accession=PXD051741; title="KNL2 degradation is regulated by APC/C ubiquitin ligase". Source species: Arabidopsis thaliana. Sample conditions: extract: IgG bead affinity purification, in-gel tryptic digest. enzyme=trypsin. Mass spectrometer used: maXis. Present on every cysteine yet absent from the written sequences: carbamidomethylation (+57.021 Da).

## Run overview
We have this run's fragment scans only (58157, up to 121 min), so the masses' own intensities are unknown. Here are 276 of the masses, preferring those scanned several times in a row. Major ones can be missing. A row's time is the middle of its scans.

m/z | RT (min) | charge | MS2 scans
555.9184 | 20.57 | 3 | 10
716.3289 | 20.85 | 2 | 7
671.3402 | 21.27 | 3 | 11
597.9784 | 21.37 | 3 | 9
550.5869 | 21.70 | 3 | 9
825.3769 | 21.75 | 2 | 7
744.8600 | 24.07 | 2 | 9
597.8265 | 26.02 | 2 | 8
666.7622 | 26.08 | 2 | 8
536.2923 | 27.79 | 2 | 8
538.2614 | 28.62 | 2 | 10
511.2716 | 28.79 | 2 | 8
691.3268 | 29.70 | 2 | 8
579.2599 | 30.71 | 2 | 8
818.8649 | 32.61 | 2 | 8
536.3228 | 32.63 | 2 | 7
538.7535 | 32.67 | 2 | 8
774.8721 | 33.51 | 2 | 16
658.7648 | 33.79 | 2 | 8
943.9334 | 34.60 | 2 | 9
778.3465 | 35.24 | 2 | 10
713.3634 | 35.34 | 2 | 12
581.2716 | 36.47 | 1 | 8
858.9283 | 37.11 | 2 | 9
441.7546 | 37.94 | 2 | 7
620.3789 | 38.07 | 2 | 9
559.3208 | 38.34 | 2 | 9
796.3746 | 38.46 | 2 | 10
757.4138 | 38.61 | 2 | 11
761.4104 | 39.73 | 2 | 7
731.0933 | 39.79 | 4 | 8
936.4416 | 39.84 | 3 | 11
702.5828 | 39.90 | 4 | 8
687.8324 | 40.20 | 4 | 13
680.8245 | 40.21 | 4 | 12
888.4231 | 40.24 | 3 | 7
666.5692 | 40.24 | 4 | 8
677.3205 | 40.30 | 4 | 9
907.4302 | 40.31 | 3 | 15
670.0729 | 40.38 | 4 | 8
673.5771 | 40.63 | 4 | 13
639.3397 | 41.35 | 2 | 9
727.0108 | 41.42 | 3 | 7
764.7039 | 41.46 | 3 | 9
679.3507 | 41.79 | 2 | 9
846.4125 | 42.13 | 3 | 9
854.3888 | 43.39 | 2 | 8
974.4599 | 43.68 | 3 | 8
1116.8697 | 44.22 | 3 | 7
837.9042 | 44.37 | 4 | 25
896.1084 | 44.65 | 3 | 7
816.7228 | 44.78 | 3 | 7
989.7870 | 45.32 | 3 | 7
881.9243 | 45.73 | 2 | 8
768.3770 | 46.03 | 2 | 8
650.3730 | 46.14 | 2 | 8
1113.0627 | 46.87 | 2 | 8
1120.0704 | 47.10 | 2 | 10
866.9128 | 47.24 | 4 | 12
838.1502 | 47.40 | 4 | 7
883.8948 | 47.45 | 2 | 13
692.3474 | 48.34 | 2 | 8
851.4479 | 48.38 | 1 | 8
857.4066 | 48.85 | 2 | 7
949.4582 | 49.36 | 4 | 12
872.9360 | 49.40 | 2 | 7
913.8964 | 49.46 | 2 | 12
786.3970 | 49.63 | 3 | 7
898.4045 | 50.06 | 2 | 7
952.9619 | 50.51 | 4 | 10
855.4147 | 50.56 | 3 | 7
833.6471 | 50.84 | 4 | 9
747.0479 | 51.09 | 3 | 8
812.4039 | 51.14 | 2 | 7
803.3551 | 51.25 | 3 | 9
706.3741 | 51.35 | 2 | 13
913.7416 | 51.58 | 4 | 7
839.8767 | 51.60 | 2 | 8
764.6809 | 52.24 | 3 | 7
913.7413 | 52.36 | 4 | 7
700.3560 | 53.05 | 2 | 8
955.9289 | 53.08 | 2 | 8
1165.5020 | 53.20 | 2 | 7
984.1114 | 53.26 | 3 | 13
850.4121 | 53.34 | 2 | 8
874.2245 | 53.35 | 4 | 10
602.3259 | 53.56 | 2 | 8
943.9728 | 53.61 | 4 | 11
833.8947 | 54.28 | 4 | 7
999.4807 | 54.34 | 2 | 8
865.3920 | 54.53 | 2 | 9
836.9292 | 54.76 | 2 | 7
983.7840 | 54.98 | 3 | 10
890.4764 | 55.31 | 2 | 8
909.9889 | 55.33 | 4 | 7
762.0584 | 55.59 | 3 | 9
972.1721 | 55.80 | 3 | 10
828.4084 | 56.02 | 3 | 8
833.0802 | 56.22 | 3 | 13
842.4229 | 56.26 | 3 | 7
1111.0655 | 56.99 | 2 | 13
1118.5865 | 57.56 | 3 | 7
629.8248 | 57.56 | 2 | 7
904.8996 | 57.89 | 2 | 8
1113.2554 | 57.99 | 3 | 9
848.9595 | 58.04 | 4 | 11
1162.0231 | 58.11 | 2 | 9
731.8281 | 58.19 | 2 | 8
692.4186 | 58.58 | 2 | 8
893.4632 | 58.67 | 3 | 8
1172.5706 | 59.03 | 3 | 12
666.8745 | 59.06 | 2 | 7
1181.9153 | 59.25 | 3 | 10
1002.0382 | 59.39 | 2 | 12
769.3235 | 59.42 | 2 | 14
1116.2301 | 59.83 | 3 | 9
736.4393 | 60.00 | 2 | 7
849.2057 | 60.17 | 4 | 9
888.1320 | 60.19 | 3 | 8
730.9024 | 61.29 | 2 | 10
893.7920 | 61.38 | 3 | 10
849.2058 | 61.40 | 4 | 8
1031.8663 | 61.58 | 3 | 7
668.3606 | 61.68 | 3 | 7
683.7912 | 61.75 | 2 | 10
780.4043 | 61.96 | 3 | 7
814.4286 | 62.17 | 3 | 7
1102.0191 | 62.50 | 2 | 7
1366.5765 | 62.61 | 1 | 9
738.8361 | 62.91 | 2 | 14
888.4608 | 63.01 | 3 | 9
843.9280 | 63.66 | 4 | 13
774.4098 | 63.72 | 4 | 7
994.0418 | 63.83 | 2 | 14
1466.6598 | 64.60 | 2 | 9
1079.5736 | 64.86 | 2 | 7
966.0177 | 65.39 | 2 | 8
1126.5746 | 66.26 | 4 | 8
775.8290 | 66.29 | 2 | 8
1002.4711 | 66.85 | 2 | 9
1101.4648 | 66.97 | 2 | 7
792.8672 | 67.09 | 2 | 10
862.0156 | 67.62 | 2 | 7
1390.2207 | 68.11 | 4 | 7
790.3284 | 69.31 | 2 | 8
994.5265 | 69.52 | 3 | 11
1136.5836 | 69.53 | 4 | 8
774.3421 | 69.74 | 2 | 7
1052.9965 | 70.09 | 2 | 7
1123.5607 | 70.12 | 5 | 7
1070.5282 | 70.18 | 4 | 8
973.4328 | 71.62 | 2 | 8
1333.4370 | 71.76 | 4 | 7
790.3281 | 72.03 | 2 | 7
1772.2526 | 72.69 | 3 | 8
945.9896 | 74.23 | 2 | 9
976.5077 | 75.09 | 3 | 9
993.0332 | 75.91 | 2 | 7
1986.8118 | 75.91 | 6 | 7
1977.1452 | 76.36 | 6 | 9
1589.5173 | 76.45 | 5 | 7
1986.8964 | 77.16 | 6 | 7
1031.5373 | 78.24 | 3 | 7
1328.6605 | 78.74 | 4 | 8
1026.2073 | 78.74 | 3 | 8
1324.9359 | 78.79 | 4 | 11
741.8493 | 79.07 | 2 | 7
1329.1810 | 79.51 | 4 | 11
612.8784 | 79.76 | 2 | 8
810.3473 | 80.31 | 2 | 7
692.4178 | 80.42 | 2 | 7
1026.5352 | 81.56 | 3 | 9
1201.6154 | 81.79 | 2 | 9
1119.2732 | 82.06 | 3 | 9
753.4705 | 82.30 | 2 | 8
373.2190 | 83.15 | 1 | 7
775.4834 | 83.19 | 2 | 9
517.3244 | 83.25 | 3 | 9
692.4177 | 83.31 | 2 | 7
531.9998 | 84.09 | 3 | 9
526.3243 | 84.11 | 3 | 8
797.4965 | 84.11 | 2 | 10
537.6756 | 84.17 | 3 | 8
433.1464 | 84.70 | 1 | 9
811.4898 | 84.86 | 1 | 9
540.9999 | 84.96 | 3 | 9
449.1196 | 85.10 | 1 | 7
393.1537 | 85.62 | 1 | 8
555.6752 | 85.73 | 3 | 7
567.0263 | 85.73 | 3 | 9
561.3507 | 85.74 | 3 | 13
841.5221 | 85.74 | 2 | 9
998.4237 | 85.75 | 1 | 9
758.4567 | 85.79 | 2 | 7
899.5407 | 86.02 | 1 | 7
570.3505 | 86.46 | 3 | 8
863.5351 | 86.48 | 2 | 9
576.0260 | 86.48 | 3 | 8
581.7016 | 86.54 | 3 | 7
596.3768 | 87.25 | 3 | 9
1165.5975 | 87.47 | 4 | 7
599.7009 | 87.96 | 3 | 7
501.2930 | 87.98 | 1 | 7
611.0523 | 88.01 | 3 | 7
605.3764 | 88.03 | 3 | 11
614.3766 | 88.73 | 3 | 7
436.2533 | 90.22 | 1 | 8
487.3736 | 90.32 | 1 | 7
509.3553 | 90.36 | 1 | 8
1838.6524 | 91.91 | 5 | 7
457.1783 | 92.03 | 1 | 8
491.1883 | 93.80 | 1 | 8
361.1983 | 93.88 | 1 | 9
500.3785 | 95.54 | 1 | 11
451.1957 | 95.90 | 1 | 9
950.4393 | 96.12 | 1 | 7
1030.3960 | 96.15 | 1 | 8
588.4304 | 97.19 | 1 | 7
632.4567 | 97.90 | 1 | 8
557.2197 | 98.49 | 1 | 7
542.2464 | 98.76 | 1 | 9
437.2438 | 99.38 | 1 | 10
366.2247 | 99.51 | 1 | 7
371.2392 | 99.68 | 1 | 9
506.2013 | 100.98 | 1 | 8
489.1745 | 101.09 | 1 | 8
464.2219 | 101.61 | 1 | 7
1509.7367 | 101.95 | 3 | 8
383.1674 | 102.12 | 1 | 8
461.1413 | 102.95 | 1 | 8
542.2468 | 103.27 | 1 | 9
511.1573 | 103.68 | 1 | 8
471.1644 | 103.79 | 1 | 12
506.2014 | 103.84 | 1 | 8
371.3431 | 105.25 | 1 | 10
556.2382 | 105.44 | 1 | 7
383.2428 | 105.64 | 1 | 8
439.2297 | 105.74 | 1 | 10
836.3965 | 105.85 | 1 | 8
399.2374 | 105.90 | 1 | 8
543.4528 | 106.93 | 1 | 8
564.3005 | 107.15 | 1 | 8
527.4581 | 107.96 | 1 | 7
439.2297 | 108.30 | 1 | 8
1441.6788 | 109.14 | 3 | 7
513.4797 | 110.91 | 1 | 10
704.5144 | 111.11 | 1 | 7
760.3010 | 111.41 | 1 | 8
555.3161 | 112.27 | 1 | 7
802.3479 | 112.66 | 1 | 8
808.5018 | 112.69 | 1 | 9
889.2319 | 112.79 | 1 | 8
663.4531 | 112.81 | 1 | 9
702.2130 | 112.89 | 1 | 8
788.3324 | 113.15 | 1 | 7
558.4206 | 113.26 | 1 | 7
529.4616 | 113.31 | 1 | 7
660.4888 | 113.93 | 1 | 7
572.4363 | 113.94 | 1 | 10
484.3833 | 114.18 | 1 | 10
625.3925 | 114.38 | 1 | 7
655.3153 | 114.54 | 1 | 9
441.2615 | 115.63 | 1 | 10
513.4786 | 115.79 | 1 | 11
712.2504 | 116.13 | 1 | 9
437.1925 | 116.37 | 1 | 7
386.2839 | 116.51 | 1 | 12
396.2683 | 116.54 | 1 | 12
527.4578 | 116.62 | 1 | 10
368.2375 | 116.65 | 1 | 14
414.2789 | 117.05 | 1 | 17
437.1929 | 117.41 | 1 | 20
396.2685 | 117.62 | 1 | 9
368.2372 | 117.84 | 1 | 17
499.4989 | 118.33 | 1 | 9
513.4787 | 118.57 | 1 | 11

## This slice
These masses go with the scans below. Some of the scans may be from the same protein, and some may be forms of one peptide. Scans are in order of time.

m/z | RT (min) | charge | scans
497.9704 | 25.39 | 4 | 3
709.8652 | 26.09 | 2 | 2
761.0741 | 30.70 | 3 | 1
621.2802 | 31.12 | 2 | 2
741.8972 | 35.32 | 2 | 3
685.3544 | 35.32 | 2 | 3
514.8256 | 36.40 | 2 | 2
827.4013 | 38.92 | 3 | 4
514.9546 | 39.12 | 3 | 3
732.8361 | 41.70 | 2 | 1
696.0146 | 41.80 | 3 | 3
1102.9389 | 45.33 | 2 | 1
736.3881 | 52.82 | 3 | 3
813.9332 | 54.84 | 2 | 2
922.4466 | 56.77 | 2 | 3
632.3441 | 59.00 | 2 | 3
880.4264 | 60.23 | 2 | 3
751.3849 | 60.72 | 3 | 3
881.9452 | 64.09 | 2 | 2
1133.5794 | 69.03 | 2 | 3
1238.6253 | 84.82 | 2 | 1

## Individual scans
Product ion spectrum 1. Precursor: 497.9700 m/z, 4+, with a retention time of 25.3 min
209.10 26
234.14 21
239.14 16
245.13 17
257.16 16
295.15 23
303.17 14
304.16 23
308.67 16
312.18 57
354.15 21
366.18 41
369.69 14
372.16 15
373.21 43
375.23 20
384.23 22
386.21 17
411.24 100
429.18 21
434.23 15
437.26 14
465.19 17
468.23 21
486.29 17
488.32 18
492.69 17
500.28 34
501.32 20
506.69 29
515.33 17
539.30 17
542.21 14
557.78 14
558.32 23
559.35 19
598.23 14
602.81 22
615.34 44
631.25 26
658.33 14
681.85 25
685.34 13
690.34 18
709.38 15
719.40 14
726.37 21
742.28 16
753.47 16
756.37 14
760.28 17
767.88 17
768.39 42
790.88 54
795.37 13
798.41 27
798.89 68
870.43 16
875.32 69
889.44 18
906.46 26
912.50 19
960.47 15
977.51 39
Plausible peptides:
  HAYDDGTDHAYQGFVHR - 99%
Protein: Probable RNA helicase SDE3 (SDE3, Q8GYD9)
Peak identities: y(2) = 312.18, y(3) = 411.24, y(4) = 558.32, y(5) = 615.34, y(7) = 906.46, y(8) = 977.51, y(9)++ = 557.78, b(2) = 209.10, b(3) = 372.16, b(7) = 760.28, b(8) = 875.32, b(9)++ = 506.69, b(10)++ = 542.21, y(2)-NH3 = 295.15, y(6)-NH3 = 726.37, y(7)-NH3 = 889.44, y(8)-NH3 = 960.47, b(3)-H2O = 354.15, b(7)-H2O = 742.28

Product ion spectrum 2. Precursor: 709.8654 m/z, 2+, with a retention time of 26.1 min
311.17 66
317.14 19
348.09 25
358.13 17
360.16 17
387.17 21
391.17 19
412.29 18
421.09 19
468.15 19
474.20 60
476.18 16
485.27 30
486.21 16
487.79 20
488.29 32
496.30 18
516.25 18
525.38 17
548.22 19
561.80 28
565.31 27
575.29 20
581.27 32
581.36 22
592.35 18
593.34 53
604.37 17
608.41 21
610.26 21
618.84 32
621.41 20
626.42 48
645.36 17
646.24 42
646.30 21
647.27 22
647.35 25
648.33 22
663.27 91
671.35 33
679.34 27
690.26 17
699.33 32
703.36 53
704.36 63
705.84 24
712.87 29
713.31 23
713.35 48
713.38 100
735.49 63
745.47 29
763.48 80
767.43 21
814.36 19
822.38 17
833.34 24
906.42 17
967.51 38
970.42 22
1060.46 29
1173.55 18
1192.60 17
Plausible peptides:
  NLSHEAYSSALVK - 90%
Protein: Fanconi anemia group I-like protein (Q9FH23)
Peak identities: y(6) = 604.37, y(7) = 767.43, y(9) = 967.51, b(5) = 581.27, b(10) = 1060.46, b(11) = 1173.55, y(4)-H2O = 412.29, b(9)-H2O++ = 486.21

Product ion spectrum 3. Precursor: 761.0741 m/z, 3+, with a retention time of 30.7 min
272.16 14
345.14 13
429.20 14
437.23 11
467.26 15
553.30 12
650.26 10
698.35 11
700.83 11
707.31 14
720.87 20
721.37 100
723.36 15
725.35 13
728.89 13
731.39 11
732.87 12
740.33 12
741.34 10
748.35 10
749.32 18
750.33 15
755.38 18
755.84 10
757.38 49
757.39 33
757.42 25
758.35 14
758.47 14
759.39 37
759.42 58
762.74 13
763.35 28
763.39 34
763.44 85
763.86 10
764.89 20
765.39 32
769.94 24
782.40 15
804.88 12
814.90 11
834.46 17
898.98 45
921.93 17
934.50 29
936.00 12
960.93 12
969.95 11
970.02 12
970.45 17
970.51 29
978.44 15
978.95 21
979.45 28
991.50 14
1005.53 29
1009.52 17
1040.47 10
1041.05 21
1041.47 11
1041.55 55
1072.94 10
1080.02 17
Plausible peptides:
  TVAAAAEEPSQRPLTDKDIIR - 90%
Protein: Fanconi anemia group I-like protein (Q9FH23)
Peak identities: y(13)++ = 769.94, y(14)++ = 834.46, y(15)++ = 898.98, y(16)++ = 934.50, y(17)++ = 970.02, y(18)++ = 1005.53, y(19)++ = 1041.05, b(3) = 272.16, b(6)-H2O = 467.26, b(8)-H2O = 725.35

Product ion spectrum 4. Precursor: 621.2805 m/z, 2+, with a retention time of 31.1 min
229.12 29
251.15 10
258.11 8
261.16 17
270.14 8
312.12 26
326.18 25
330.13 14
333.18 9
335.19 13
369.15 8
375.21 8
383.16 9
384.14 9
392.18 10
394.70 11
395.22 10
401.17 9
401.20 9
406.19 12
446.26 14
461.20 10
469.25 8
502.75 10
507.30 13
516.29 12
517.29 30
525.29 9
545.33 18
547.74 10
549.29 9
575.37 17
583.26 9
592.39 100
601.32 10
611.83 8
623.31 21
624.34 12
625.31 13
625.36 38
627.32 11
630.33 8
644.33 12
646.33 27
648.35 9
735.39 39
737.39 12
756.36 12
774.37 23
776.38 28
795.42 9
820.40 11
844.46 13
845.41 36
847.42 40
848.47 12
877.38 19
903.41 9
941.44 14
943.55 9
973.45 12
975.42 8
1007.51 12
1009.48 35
Plausible peptides:
  SDDEYSVIADK - 90%
Protein: Probable RNA helicase SDE3 (SDE3, Q8GYD9)
Peak identities: y(3) = 333.18, y(4) = 446.26, y(5) = 545.33, y(7) = 795.42

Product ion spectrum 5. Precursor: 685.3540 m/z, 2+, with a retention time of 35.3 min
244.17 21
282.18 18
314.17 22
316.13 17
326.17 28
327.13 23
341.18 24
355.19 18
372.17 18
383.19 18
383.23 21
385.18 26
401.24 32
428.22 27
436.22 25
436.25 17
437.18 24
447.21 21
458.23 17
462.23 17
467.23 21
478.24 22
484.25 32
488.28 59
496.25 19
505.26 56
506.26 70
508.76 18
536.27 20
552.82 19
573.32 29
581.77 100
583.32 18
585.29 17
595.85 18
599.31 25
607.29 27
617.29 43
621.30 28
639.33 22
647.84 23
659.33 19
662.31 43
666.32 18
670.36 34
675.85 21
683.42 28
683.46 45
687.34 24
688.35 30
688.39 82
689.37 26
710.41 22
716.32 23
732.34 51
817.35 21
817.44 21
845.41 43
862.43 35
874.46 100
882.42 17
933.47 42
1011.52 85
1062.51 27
Plausible peptides:
  TASVHGLTDIAER - 75%
Protein: Coatomer subunit alpha-2 (At2g21390, Q9SJT9), if the peptide is right
Peak identities: y(4) = 488.28, y(7) = 817.44, y(8) = 874.46, y(9) = 1011.52, y(9)++ = 506.26, y(11)++ = 599.31, b(5) = 496.25, b(9) = 882.42, y(5)-H2O = 585.29, y(6)-NH3 = 687.34, b(4)-H2O = 341.18, b(5)-H2O = 478.24, int IAE = 314.17

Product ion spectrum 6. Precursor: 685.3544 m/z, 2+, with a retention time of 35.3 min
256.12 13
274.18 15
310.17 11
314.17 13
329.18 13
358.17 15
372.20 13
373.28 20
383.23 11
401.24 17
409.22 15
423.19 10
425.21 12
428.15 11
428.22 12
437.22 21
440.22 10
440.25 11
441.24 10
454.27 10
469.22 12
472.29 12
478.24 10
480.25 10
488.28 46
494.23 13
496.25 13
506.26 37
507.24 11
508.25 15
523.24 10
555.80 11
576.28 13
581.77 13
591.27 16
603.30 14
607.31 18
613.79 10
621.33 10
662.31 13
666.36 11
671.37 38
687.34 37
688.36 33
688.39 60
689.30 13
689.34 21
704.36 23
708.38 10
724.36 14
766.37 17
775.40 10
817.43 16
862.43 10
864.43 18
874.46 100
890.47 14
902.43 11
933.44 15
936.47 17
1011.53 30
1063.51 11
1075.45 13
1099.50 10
Plausible peptides:
  TASVHGLTDIAER - 99%
Protein: Coatomer subunit alpha-2 (At2g21390, Q9SJT9)
Peak identities: y(4) = 488.28, y(5) = 603.30, y(6) = 704.36, y(7) = 817.43, y(7)++ = 409.22, y(8) = 874.46, y(9) = 1011.53, y(9)++ = 506.26, y(10)++ = 555.80, b(5) = 496.25, b(7) = 666.36, y(3)-NH3 = 358.17, y(6)-NH3 = 687.34, b(5)-H2O = 478.24, b(9)-H2O = 864.43, int IAE = 314.17

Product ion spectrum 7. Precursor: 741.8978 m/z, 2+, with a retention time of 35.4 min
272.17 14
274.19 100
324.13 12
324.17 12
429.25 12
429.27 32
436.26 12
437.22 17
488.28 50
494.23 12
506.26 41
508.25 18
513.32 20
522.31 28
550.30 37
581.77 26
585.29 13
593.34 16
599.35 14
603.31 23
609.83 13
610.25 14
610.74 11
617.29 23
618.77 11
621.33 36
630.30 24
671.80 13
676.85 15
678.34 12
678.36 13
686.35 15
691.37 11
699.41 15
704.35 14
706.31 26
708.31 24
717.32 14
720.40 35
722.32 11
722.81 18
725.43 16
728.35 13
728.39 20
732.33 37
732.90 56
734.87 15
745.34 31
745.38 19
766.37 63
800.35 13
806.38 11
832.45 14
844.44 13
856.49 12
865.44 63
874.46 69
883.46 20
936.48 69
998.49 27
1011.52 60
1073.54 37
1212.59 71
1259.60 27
Compared with scan 6, this peptide measures about 113.09 Da heavier. The peaks in common include scan 6's y(4), y(5), y(6), y(8), y(9) and y(9)++.
Plausible peptides:
  ITASVHGLTDIAER - 85%
Protein: Coatomer subunit alpha-2 (At2g21390, Q9SJT9)
Peak identities: y(4) = 488.28, y(5) = 603.31, y(6) = 704.35, y(8) = 874.46, y(9) = 1011.52, y(9)++ = 506.26, y(6)-H2O = 686.35, y(13)-NH3++ = 676.85, parent-H2O++ = 732.90, int SVH = 324.17

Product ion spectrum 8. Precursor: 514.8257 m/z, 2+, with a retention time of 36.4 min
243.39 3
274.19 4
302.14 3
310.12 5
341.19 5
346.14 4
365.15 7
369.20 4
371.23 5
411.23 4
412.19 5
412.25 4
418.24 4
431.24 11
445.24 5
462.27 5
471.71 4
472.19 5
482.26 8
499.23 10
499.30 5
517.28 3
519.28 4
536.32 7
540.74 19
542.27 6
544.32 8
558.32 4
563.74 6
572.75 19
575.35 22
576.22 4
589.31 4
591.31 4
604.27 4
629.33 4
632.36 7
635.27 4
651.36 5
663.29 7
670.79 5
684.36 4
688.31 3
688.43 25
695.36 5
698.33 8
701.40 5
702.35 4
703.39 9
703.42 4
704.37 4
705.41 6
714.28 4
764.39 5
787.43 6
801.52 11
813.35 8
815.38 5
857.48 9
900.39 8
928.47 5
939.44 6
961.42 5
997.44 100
Plausible peptides:
  QVIIISTVR - 99%
Protein: Probable RNA helicase SDE3 (SDE3, Q8GYD9)
Peak identities: y(2) = 274.19, y(4) = 462.27, y(5) = 575.35, y(6) = 688.43, y(7) = 801.52, y(4)-NH3 = 445.24, y(5)-NH3 = 558.32

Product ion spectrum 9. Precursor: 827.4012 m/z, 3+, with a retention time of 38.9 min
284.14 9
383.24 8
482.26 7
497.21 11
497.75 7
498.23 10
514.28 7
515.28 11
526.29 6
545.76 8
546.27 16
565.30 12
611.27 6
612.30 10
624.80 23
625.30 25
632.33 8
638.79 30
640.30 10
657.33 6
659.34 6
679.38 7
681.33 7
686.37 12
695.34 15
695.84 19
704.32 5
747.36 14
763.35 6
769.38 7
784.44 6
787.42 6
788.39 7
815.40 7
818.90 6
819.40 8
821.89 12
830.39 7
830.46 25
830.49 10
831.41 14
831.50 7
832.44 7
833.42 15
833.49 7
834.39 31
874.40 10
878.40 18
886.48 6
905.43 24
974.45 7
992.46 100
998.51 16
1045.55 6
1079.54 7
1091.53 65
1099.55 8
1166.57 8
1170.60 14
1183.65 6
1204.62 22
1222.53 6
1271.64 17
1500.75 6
Plausible peptides:
  TVQFHHENPWIVSASDDQTIR - 90%
Protein: Coatomer subunit alpha-2 (At2g21390, Q9SJT9)
Peak identities: y(5) = 632.33, y(6) = 747.36, y(7) = 834.39, y(8) = 905.43, y(9) = 992.46, y(10) = 1091.53, y(10)++ = 546.27, y(11) = 1204.62, y(12)++ = 695.84, b(9)++ = 545.76, b(10)++ = 638.79, b(11)++ = 695.34, b(13)++ = 788.39, y(9)-H2O = 974.45, b(14)-NH3++ = 815.40, int PW = 284.14
Looks chimeric with: GPSAATATGFYTFHVK, 2+, precursor 827.91. Ions: y(3) = 383.24, y(8) = 998.51, y(9) = 1099.55, y(11) = 1271.64, y(14) = 1500.75

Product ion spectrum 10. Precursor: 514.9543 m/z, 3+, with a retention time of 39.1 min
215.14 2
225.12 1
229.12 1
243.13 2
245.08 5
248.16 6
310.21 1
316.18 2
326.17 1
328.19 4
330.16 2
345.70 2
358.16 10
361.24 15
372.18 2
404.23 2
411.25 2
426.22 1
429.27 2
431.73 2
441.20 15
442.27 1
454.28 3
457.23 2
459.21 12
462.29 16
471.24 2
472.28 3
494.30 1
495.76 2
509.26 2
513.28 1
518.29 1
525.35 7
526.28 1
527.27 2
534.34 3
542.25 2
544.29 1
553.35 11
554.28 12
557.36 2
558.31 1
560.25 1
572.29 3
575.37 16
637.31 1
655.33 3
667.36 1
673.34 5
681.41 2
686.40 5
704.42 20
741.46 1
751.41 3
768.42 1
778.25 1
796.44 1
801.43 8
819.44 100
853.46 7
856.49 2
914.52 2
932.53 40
Plausible peptides:
  RPSLVHGDFIFVR - 90%
Protein: Probable RNA helicase SDE3 (SDE3, Q8GYD9)
Peak identities: y(4) = 534.34, y(5) = 681.41, y(6) = 796.44, y(7) = 853.46, y(8)++ = 495.76, b(4) = 454.28, b(5) = 553.35, b(6)++ = 345.70, b(8)++ = 431.73, y(3)-NH3 = 404.23, a(5) = 525.35

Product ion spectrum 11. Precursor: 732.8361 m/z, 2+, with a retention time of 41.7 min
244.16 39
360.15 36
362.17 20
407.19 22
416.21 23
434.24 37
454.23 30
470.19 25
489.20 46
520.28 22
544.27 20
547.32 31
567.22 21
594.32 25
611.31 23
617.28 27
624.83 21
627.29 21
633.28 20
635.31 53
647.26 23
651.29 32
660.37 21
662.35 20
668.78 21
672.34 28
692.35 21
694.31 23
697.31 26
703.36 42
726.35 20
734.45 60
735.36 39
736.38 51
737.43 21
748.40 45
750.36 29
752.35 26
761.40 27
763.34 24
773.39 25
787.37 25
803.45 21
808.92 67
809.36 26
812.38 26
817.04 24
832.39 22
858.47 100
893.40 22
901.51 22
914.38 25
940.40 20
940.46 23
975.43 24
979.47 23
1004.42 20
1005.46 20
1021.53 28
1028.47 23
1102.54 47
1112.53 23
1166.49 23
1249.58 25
Plausible peptides:
  NTM(+15.99)DEPVDLWTK - 90%
Protein: Probable RNA helicase SDE3 (SDE3, Q8GYD9)
Peak identities: y(3) = 434.24, y(4) = 547.32, y(5) = 662.35, y(7) = 858.47, y(9) = 1102.54, y(10) = 1249.58

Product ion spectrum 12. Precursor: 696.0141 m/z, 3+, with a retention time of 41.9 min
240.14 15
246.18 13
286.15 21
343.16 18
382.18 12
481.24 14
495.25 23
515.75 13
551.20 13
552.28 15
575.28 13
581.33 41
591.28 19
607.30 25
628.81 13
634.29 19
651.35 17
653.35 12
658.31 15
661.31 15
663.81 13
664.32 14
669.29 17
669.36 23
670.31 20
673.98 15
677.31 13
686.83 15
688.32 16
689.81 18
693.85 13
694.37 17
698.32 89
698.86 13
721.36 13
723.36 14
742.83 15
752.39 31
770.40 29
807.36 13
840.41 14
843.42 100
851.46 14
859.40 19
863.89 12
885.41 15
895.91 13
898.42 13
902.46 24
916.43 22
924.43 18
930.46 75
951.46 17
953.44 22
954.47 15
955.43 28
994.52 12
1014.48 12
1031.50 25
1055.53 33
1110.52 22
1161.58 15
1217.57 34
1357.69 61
Plausible peptides:
  EKPQSVTVGETSFDSFTVK - 90%
Protein: Probable RNA helicase SDE3 (SDE3, Q8GYD9)
Peak identities: y(2) = 246.18, y(5) = 581.33, y(7) = 843.42, y(8) = 930.46, y(9) = 1031.50, y(11) = 1217.57, b(6) = 669.36, b(7) = 770.40, b(10) = 1055.53, y(9)-NH3 = 1014.48, b(2)-H2O = 240.14, b(5)-H2O = 552.28, b(6)-H2O = 651.35, b(7)-H2O = 752.39, b(8)-H2O = 851.46

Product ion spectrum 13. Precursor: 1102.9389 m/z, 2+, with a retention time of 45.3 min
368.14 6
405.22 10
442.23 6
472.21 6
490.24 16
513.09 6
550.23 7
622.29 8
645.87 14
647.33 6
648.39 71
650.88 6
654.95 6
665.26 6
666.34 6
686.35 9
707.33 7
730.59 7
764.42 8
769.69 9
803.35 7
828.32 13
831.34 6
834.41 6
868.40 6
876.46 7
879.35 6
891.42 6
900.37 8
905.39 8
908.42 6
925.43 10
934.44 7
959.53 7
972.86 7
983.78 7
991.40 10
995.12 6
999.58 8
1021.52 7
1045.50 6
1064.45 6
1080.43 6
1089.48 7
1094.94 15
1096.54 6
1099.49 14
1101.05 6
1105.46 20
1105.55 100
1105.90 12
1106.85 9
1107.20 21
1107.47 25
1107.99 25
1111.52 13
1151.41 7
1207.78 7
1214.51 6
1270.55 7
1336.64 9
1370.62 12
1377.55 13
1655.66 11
Plausible peptides:
  LFECDYYCEGDENYVTK - 90%
Protein: Probable RNA helicase SDE3 (SDE3, Q8GYD9)
Peak identities: y(7) = 868.40, y(8) = 925.43, y(10) = 1214.51, y(11) = 1377.55, y(13) = 1655.66, y(15)++ = 972.86, b(4) = 550.23, b(5) = 665.26, b(6) = 828.32, b(7) = 991.40, b(8) = 1151.41

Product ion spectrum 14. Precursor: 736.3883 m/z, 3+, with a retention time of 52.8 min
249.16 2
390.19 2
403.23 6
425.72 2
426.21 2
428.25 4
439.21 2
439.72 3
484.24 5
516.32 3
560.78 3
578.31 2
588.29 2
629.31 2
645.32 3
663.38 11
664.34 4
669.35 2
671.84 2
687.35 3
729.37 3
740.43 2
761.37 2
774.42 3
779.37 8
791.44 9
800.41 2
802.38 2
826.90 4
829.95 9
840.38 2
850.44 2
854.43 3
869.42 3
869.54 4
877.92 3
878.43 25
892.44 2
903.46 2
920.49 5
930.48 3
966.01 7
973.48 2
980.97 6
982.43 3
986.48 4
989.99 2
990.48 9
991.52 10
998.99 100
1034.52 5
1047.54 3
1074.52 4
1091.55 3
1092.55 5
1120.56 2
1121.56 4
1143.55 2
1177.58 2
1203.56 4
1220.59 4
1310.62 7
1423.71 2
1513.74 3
Plausible peptides:
  IYASNPEDSFTLSILKPPSK - 90%
Protein: Probable RNA helicase SDE3 (SDE3, Q8GYD9)
Peak identities: y(4) = 428.25, y(8) = 869.54, y(15)++ = 829.95, y(17)++ = 930.48, y(18)++ = 966.01, y(19)++ = 1047.54, a(2) = 249.16

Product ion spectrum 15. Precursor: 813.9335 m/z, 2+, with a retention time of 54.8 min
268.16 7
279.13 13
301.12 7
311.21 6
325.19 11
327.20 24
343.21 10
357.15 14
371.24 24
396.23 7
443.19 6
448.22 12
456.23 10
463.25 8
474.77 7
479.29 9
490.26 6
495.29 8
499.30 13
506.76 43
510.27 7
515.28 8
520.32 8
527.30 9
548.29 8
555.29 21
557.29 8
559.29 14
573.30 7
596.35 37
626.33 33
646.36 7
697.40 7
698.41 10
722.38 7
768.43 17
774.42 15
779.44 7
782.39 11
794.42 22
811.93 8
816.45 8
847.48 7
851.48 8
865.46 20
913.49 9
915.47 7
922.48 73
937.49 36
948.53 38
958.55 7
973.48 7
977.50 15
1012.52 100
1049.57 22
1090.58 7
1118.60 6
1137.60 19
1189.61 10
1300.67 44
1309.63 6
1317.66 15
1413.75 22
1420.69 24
Plausible peptides:
  NVIYSIYQFQPVR - 99%
Protein: Protein translocase subunit SECA1, chloroplastic (SECA1, Q9SYI0)
Peak identities: y(3) = 371.24, y(4) = 499.30, y(5) = 646.36, y(6) = 774.42, y(7) = 937.49, y(9) = 1137.60, y(10) = 1300.67, y(11) = 1413.75, b(3) = 327.20, b(4) = 490.26, b(5)-H2O = 559.29, int QPV = 325.19, int VIYS = 463.25

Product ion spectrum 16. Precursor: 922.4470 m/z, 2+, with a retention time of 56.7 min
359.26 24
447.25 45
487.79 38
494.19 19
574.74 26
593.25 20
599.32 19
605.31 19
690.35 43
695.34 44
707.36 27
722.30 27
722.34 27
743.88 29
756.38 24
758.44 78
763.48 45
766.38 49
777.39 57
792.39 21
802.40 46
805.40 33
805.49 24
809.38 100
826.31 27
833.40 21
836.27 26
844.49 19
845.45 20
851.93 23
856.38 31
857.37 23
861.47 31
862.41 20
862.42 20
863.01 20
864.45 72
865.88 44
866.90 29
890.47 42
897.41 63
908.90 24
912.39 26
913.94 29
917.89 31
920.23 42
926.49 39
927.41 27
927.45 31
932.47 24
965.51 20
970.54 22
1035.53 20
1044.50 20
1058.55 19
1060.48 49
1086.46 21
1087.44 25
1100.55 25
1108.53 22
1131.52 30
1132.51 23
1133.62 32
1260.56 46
Plausible peptides:
  FSQM(+15.99)NSDLFGGVDAIVK - 90%
Protein: Coatomer subunit alpha-2 (At2g21390, Q9SJT9)
Peak identities: y(3) = 359.26, y(8) = 758.44, y(11) = 1133.62, y(15)++ = 805.40, b(7) = 826.31, b(9) = 1086.46, parent-NH3++ = 913.94

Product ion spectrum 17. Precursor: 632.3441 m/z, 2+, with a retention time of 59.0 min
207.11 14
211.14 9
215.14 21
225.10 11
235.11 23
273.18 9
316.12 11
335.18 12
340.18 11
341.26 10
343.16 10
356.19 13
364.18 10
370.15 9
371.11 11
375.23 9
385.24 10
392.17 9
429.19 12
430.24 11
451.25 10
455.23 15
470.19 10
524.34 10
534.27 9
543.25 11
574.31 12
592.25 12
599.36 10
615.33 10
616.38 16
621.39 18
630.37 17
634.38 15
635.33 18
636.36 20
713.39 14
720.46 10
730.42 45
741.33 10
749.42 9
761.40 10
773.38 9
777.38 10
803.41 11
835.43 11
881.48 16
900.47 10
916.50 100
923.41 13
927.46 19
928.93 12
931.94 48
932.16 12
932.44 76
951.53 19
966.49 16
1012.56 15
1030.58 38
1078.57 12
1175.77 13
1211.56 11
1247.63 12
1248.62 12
Plausible peptides:
  SFIWNQLLSR - 99%
Protein: hypothetical protein (AT9943_LOCUS254, A0A7G2DPR7)
Peak identities: y(3) = 375.23, y(5) = 616.38, y(6) = 730.42, y(7) = 916.50, b(2) = 235.11, b(4) = 534.27, y(5)-NH3 = 599.36, y(6)-NH3 = 713.39, y(8)-NH3 = 1012.56, a(2) = 207.11, int NQL = 356.19, int WNQ = 429.19

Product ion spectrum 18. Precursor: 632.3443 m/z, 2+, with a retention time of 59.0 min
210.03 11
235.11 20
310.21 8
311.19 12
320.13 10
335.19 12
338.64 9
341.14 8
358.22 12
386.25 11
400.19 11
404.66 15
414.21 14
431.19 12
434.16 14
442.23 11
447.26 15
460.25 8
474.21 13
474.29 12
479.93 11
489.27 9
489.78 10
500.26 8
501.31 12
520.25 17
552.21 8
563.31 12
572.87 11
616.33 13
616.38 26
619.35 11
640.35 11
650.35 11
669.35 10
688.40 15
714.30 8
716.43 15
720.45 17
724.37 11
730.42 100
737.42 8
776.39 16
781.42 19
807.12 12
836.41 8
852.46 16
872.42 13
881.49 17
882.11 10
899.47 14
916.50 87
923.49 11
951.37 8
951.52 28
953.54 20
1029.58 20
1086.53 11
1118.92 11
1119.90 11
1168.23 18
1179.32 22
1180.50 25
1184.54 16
Same precursor as scan 17 and at about the same time. The peaks in common include scan 17's b(2), y(5), y(6) and y(7).
Plausible peptides:
  SFIWNQLLSR - 99%
Protein: hypothetical protein (AT9943_LOCUS254, A0A7G2DPR7)
Peak identities: y(5) = 616.38, y(6) = 730.42, y(7) = 916.50, y(8) = 1029.58, b(2) = 235.11, b(6) = 776.39, y(7)-NH3 = 899.47, b(7)-NH3 = 872.42

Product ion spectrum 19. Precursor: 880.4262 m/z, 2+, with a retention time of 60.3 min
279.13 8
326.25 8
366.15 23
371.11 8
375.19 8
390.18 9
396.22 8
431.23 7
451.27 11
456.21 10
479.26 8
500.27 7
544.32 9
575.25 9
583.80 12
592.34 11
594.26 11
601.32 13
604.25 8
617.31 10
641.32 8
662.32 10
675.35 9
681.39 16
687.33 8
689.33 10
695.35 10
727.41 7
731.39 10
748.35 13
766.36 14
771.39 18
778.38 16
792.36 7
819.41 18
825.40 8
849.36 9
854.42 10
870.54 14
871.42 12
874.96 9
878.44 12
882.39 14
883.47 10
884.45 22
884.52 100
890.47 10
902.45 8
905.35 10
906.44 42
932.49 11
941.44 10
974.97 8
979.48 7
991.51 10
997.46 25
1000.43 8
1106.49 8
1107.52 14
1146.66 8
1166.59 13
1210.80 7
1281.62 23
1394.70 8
Plausible peptides:
  SMFLDLFSGSHSYLR - 99%
Protein: Coatomer subunit alpha-2 (At2g21390, Q9SJT9)
Peak identities: y(3) = 451.27, y(5) = 675.35, y(7) = 819.41, y(8) = 906.44, y(10) = 1166.59, y(10)++ = 583.80, y(11) = 1281.62, y(11)++ = 641.32, y(12) = 1394.70, y(13)++ = 771.39, b(3) = 366.15, b(5) = 594.26, b(7) = 854.42, b(8) = 941.44, b(6)-H2O = 689.33, parent-H2O++ = 871.42

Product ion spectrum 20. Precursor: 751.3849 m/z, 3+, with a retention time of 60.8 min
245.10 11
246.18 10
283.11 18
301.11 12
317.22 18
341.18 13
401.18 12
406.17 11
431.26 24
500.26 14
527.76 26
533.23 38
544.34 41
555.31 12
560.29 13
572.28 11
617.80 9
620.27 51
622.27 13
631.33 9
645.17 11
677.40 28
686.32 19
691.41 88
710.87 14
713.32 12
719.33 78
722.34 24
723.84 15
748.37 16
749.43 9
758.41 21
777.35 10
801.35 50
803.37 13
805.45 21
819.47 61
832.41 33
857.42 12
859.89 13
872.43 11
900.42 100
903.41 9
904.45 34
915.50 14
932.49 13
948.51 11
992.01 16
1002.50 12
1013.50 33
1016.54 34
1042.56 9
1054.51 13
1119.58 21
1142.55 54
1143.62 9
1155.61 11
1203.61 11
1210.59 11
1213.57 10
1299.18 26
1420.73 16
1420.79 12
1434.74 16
Plausible peptides:
  GVNWASFHPTLPLIVSGADDR - 90%
Protein: Coatomer subunit alpha-2 (At2g21390, Q9SJT9)
Peak identities: y(5) = 533.23, y(6) = 620.27, y(7) = 719.33, y(8) = 832.41, y(10) = 1042.56, b(11) = 1210.59, b(13) = 1420.73, b(13)++ = 710.87, b(14)-H2O++ = 758.41, b(18)-H2O++ = 915.50

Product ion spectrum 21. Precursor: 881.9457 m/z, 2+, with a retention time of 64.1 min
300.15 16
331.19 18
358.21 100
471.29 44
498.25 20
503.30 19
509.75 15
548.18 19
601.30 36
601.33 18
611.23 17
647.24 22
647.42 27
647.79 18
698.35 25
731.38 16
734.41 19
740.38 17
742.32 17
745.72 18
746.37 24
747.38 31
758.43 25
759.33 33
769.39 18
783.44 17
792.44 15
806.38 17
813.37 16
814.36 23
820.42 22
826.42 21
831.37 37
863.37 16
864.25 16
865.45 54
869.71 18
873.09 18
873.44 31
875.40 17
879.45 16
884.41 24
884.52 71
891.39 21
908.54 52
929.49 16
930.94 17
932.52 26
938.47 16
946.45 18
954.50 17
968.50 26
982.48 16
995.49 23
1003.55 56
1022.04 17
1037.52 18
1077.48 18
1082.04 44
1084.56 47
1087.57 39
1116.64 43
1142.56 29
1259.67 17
Plausible peptides:
  EDTDSVLASLNFLPNK - 90%
Protein: Probable RNA helicase SDE3 (SDE3, Q8GYD9)
Peak identities: y(3) = 358.21, y(4) = 471.29, y(8) = 932.52, y(9) = 1003.55, y(10) = 1116.64, b(5) = 548.18, b(6) = 647.24, b(8) = 831.37, y(5)-NH3 = 601.33, b(7)-H2O = 742.32, b(8)-H2O = 813.37, parent-NH3++ = 873.44

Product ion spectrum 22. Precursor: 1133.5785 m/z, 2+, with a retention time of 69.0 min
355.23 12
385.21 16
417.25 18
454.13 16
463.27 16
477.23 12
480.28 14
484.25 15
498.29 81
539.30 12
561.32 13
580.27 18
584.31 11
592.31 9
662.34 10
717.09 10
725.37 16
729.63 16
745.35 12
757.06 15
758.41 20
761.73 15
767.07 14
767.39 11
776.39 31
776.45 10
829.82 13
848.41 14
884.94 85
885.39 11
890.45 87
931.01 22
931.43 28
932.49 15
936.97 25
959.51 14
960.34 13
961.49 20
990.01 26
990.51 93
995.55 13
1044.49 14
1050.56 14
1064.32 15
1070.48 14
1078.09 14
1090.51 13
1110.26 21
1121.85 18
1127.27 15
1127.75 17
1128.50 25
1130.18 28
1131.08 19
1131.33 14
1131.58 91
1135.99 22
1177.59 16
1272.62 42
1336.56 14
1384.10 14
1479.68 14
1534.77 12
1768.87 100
Plausible peptides:
  SSLPIPTDAIFYAGTGNLLCR - 90%
Protein: Coatomer subunit alpha-2 (At2g21390, Q9SJT9)
Peak identities: y(4) = 561.32, y(8) = 890.45, y(9) = 961.49, y(16) = 1768.87, y(16)++ = 884.94, y(18)++ = 990.01, b(4) = 385.21, b(5) = 498.29, b(10) = 995.55, b(15) = 1534.77, b(5)-H2O = 480.28

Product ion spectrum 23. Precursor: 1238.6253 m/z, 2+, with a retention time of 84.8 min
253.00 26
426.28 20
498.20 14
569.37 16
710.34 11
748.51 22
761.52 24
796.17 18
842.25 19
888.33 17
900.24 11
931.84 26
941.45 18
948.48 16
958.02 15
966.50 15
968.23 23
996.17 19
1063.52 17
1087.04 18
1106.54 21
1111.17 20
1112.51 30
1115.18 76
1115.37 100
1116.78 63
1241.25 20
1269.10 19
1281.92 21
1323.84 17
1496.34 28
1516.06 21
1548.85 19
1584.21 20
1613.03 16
Plausible peptides: unknown

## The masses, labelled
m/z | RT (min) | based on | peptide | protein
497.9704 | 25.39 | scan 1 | HAYDDGTDHAYQGFVHR | SDE3
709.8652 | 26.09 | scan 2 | NLSHEAYSSALVK | Fanconi anemia group I-like protein (Q9FH23)
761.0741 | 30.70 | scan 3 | TVAAAAEEPSQRPLTDKDIIR | Fanconi anemia group I-like protein (Q9FH23)
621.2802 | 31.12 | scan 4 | SDDEYSVIADK | SDE3
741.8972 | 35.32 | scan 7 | ITASVHGLTDIAER | At2g21390
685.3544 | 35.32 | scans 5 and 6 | TASVHGLTDIAER | At2g21390
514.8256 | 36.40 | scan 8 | QVIIISTVR | SDE3
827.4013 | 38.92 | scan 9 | TVQFHHENPWIVSASDDQTIR | At2g21390
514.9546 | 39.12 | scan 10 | RPSLVHGDFIFVR | SDE3
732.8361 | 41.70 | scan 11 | NTM(+15.99)DEPVDLWTK | SDE3
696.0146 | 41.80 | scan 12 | EKPQSVTVGETSFDSFTVK | SDE3
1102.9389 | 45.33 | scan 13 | LFECDYYCEGDENYVTK | SDE3
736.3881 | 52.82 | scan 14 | IYASNPEDSFTLSILKPPSK | SDE3
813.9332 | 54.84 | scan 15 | NVIYSIYQFQPVR | SECA1
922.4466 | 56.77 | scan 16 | FSQM(+15.99)NSDLFGGVDAIVK | At2g21390
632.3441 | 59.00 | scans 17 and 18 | SFIWNQLLSR | hypothetical protein (A0A7G2DPR7)
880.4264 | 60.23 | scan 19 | SMFLDLFSGSHSYLR | At2g21390
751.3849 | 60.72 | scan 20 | GVNWASFHPTLPLIVSGADDR | At2g21390
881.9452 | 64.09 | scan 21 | EDTDSVLASLNFLPNK | SDE3
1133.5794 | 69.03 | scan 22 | SSLPIPTDAIFYAGTGNLLCR | At2g21390
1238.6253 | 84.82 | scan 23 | unknown | -

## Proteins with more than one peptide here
- Scans 1, 4, 8, 10, 11, 12, 13, 14 and 21: 9 peptides of Probable RNA helicase SDE3 (SDE3, Q8GYD9). These scans cover residues 8-18, 54-104, 292-321, 600-616, 645-660 and 748-756 of its 1002 residues.
- Scans 2 and 3: 2 peptides of Fanconi anemia group I-like protein (Q9FH23). These scans cover residues 2-22 and 719-731 of its 1487 residues.
- Scans 6, 7, 9, 16, 19, 20 and 22: 7 peptides of Coatomer subunit alpha-2 (At2g21390, Q9SJT9). These scans cover residues 98-118, 181-197, 206-226, 449-469, 762-775 and 952-966 of its 1218 residues. Scan 5 may belong here too.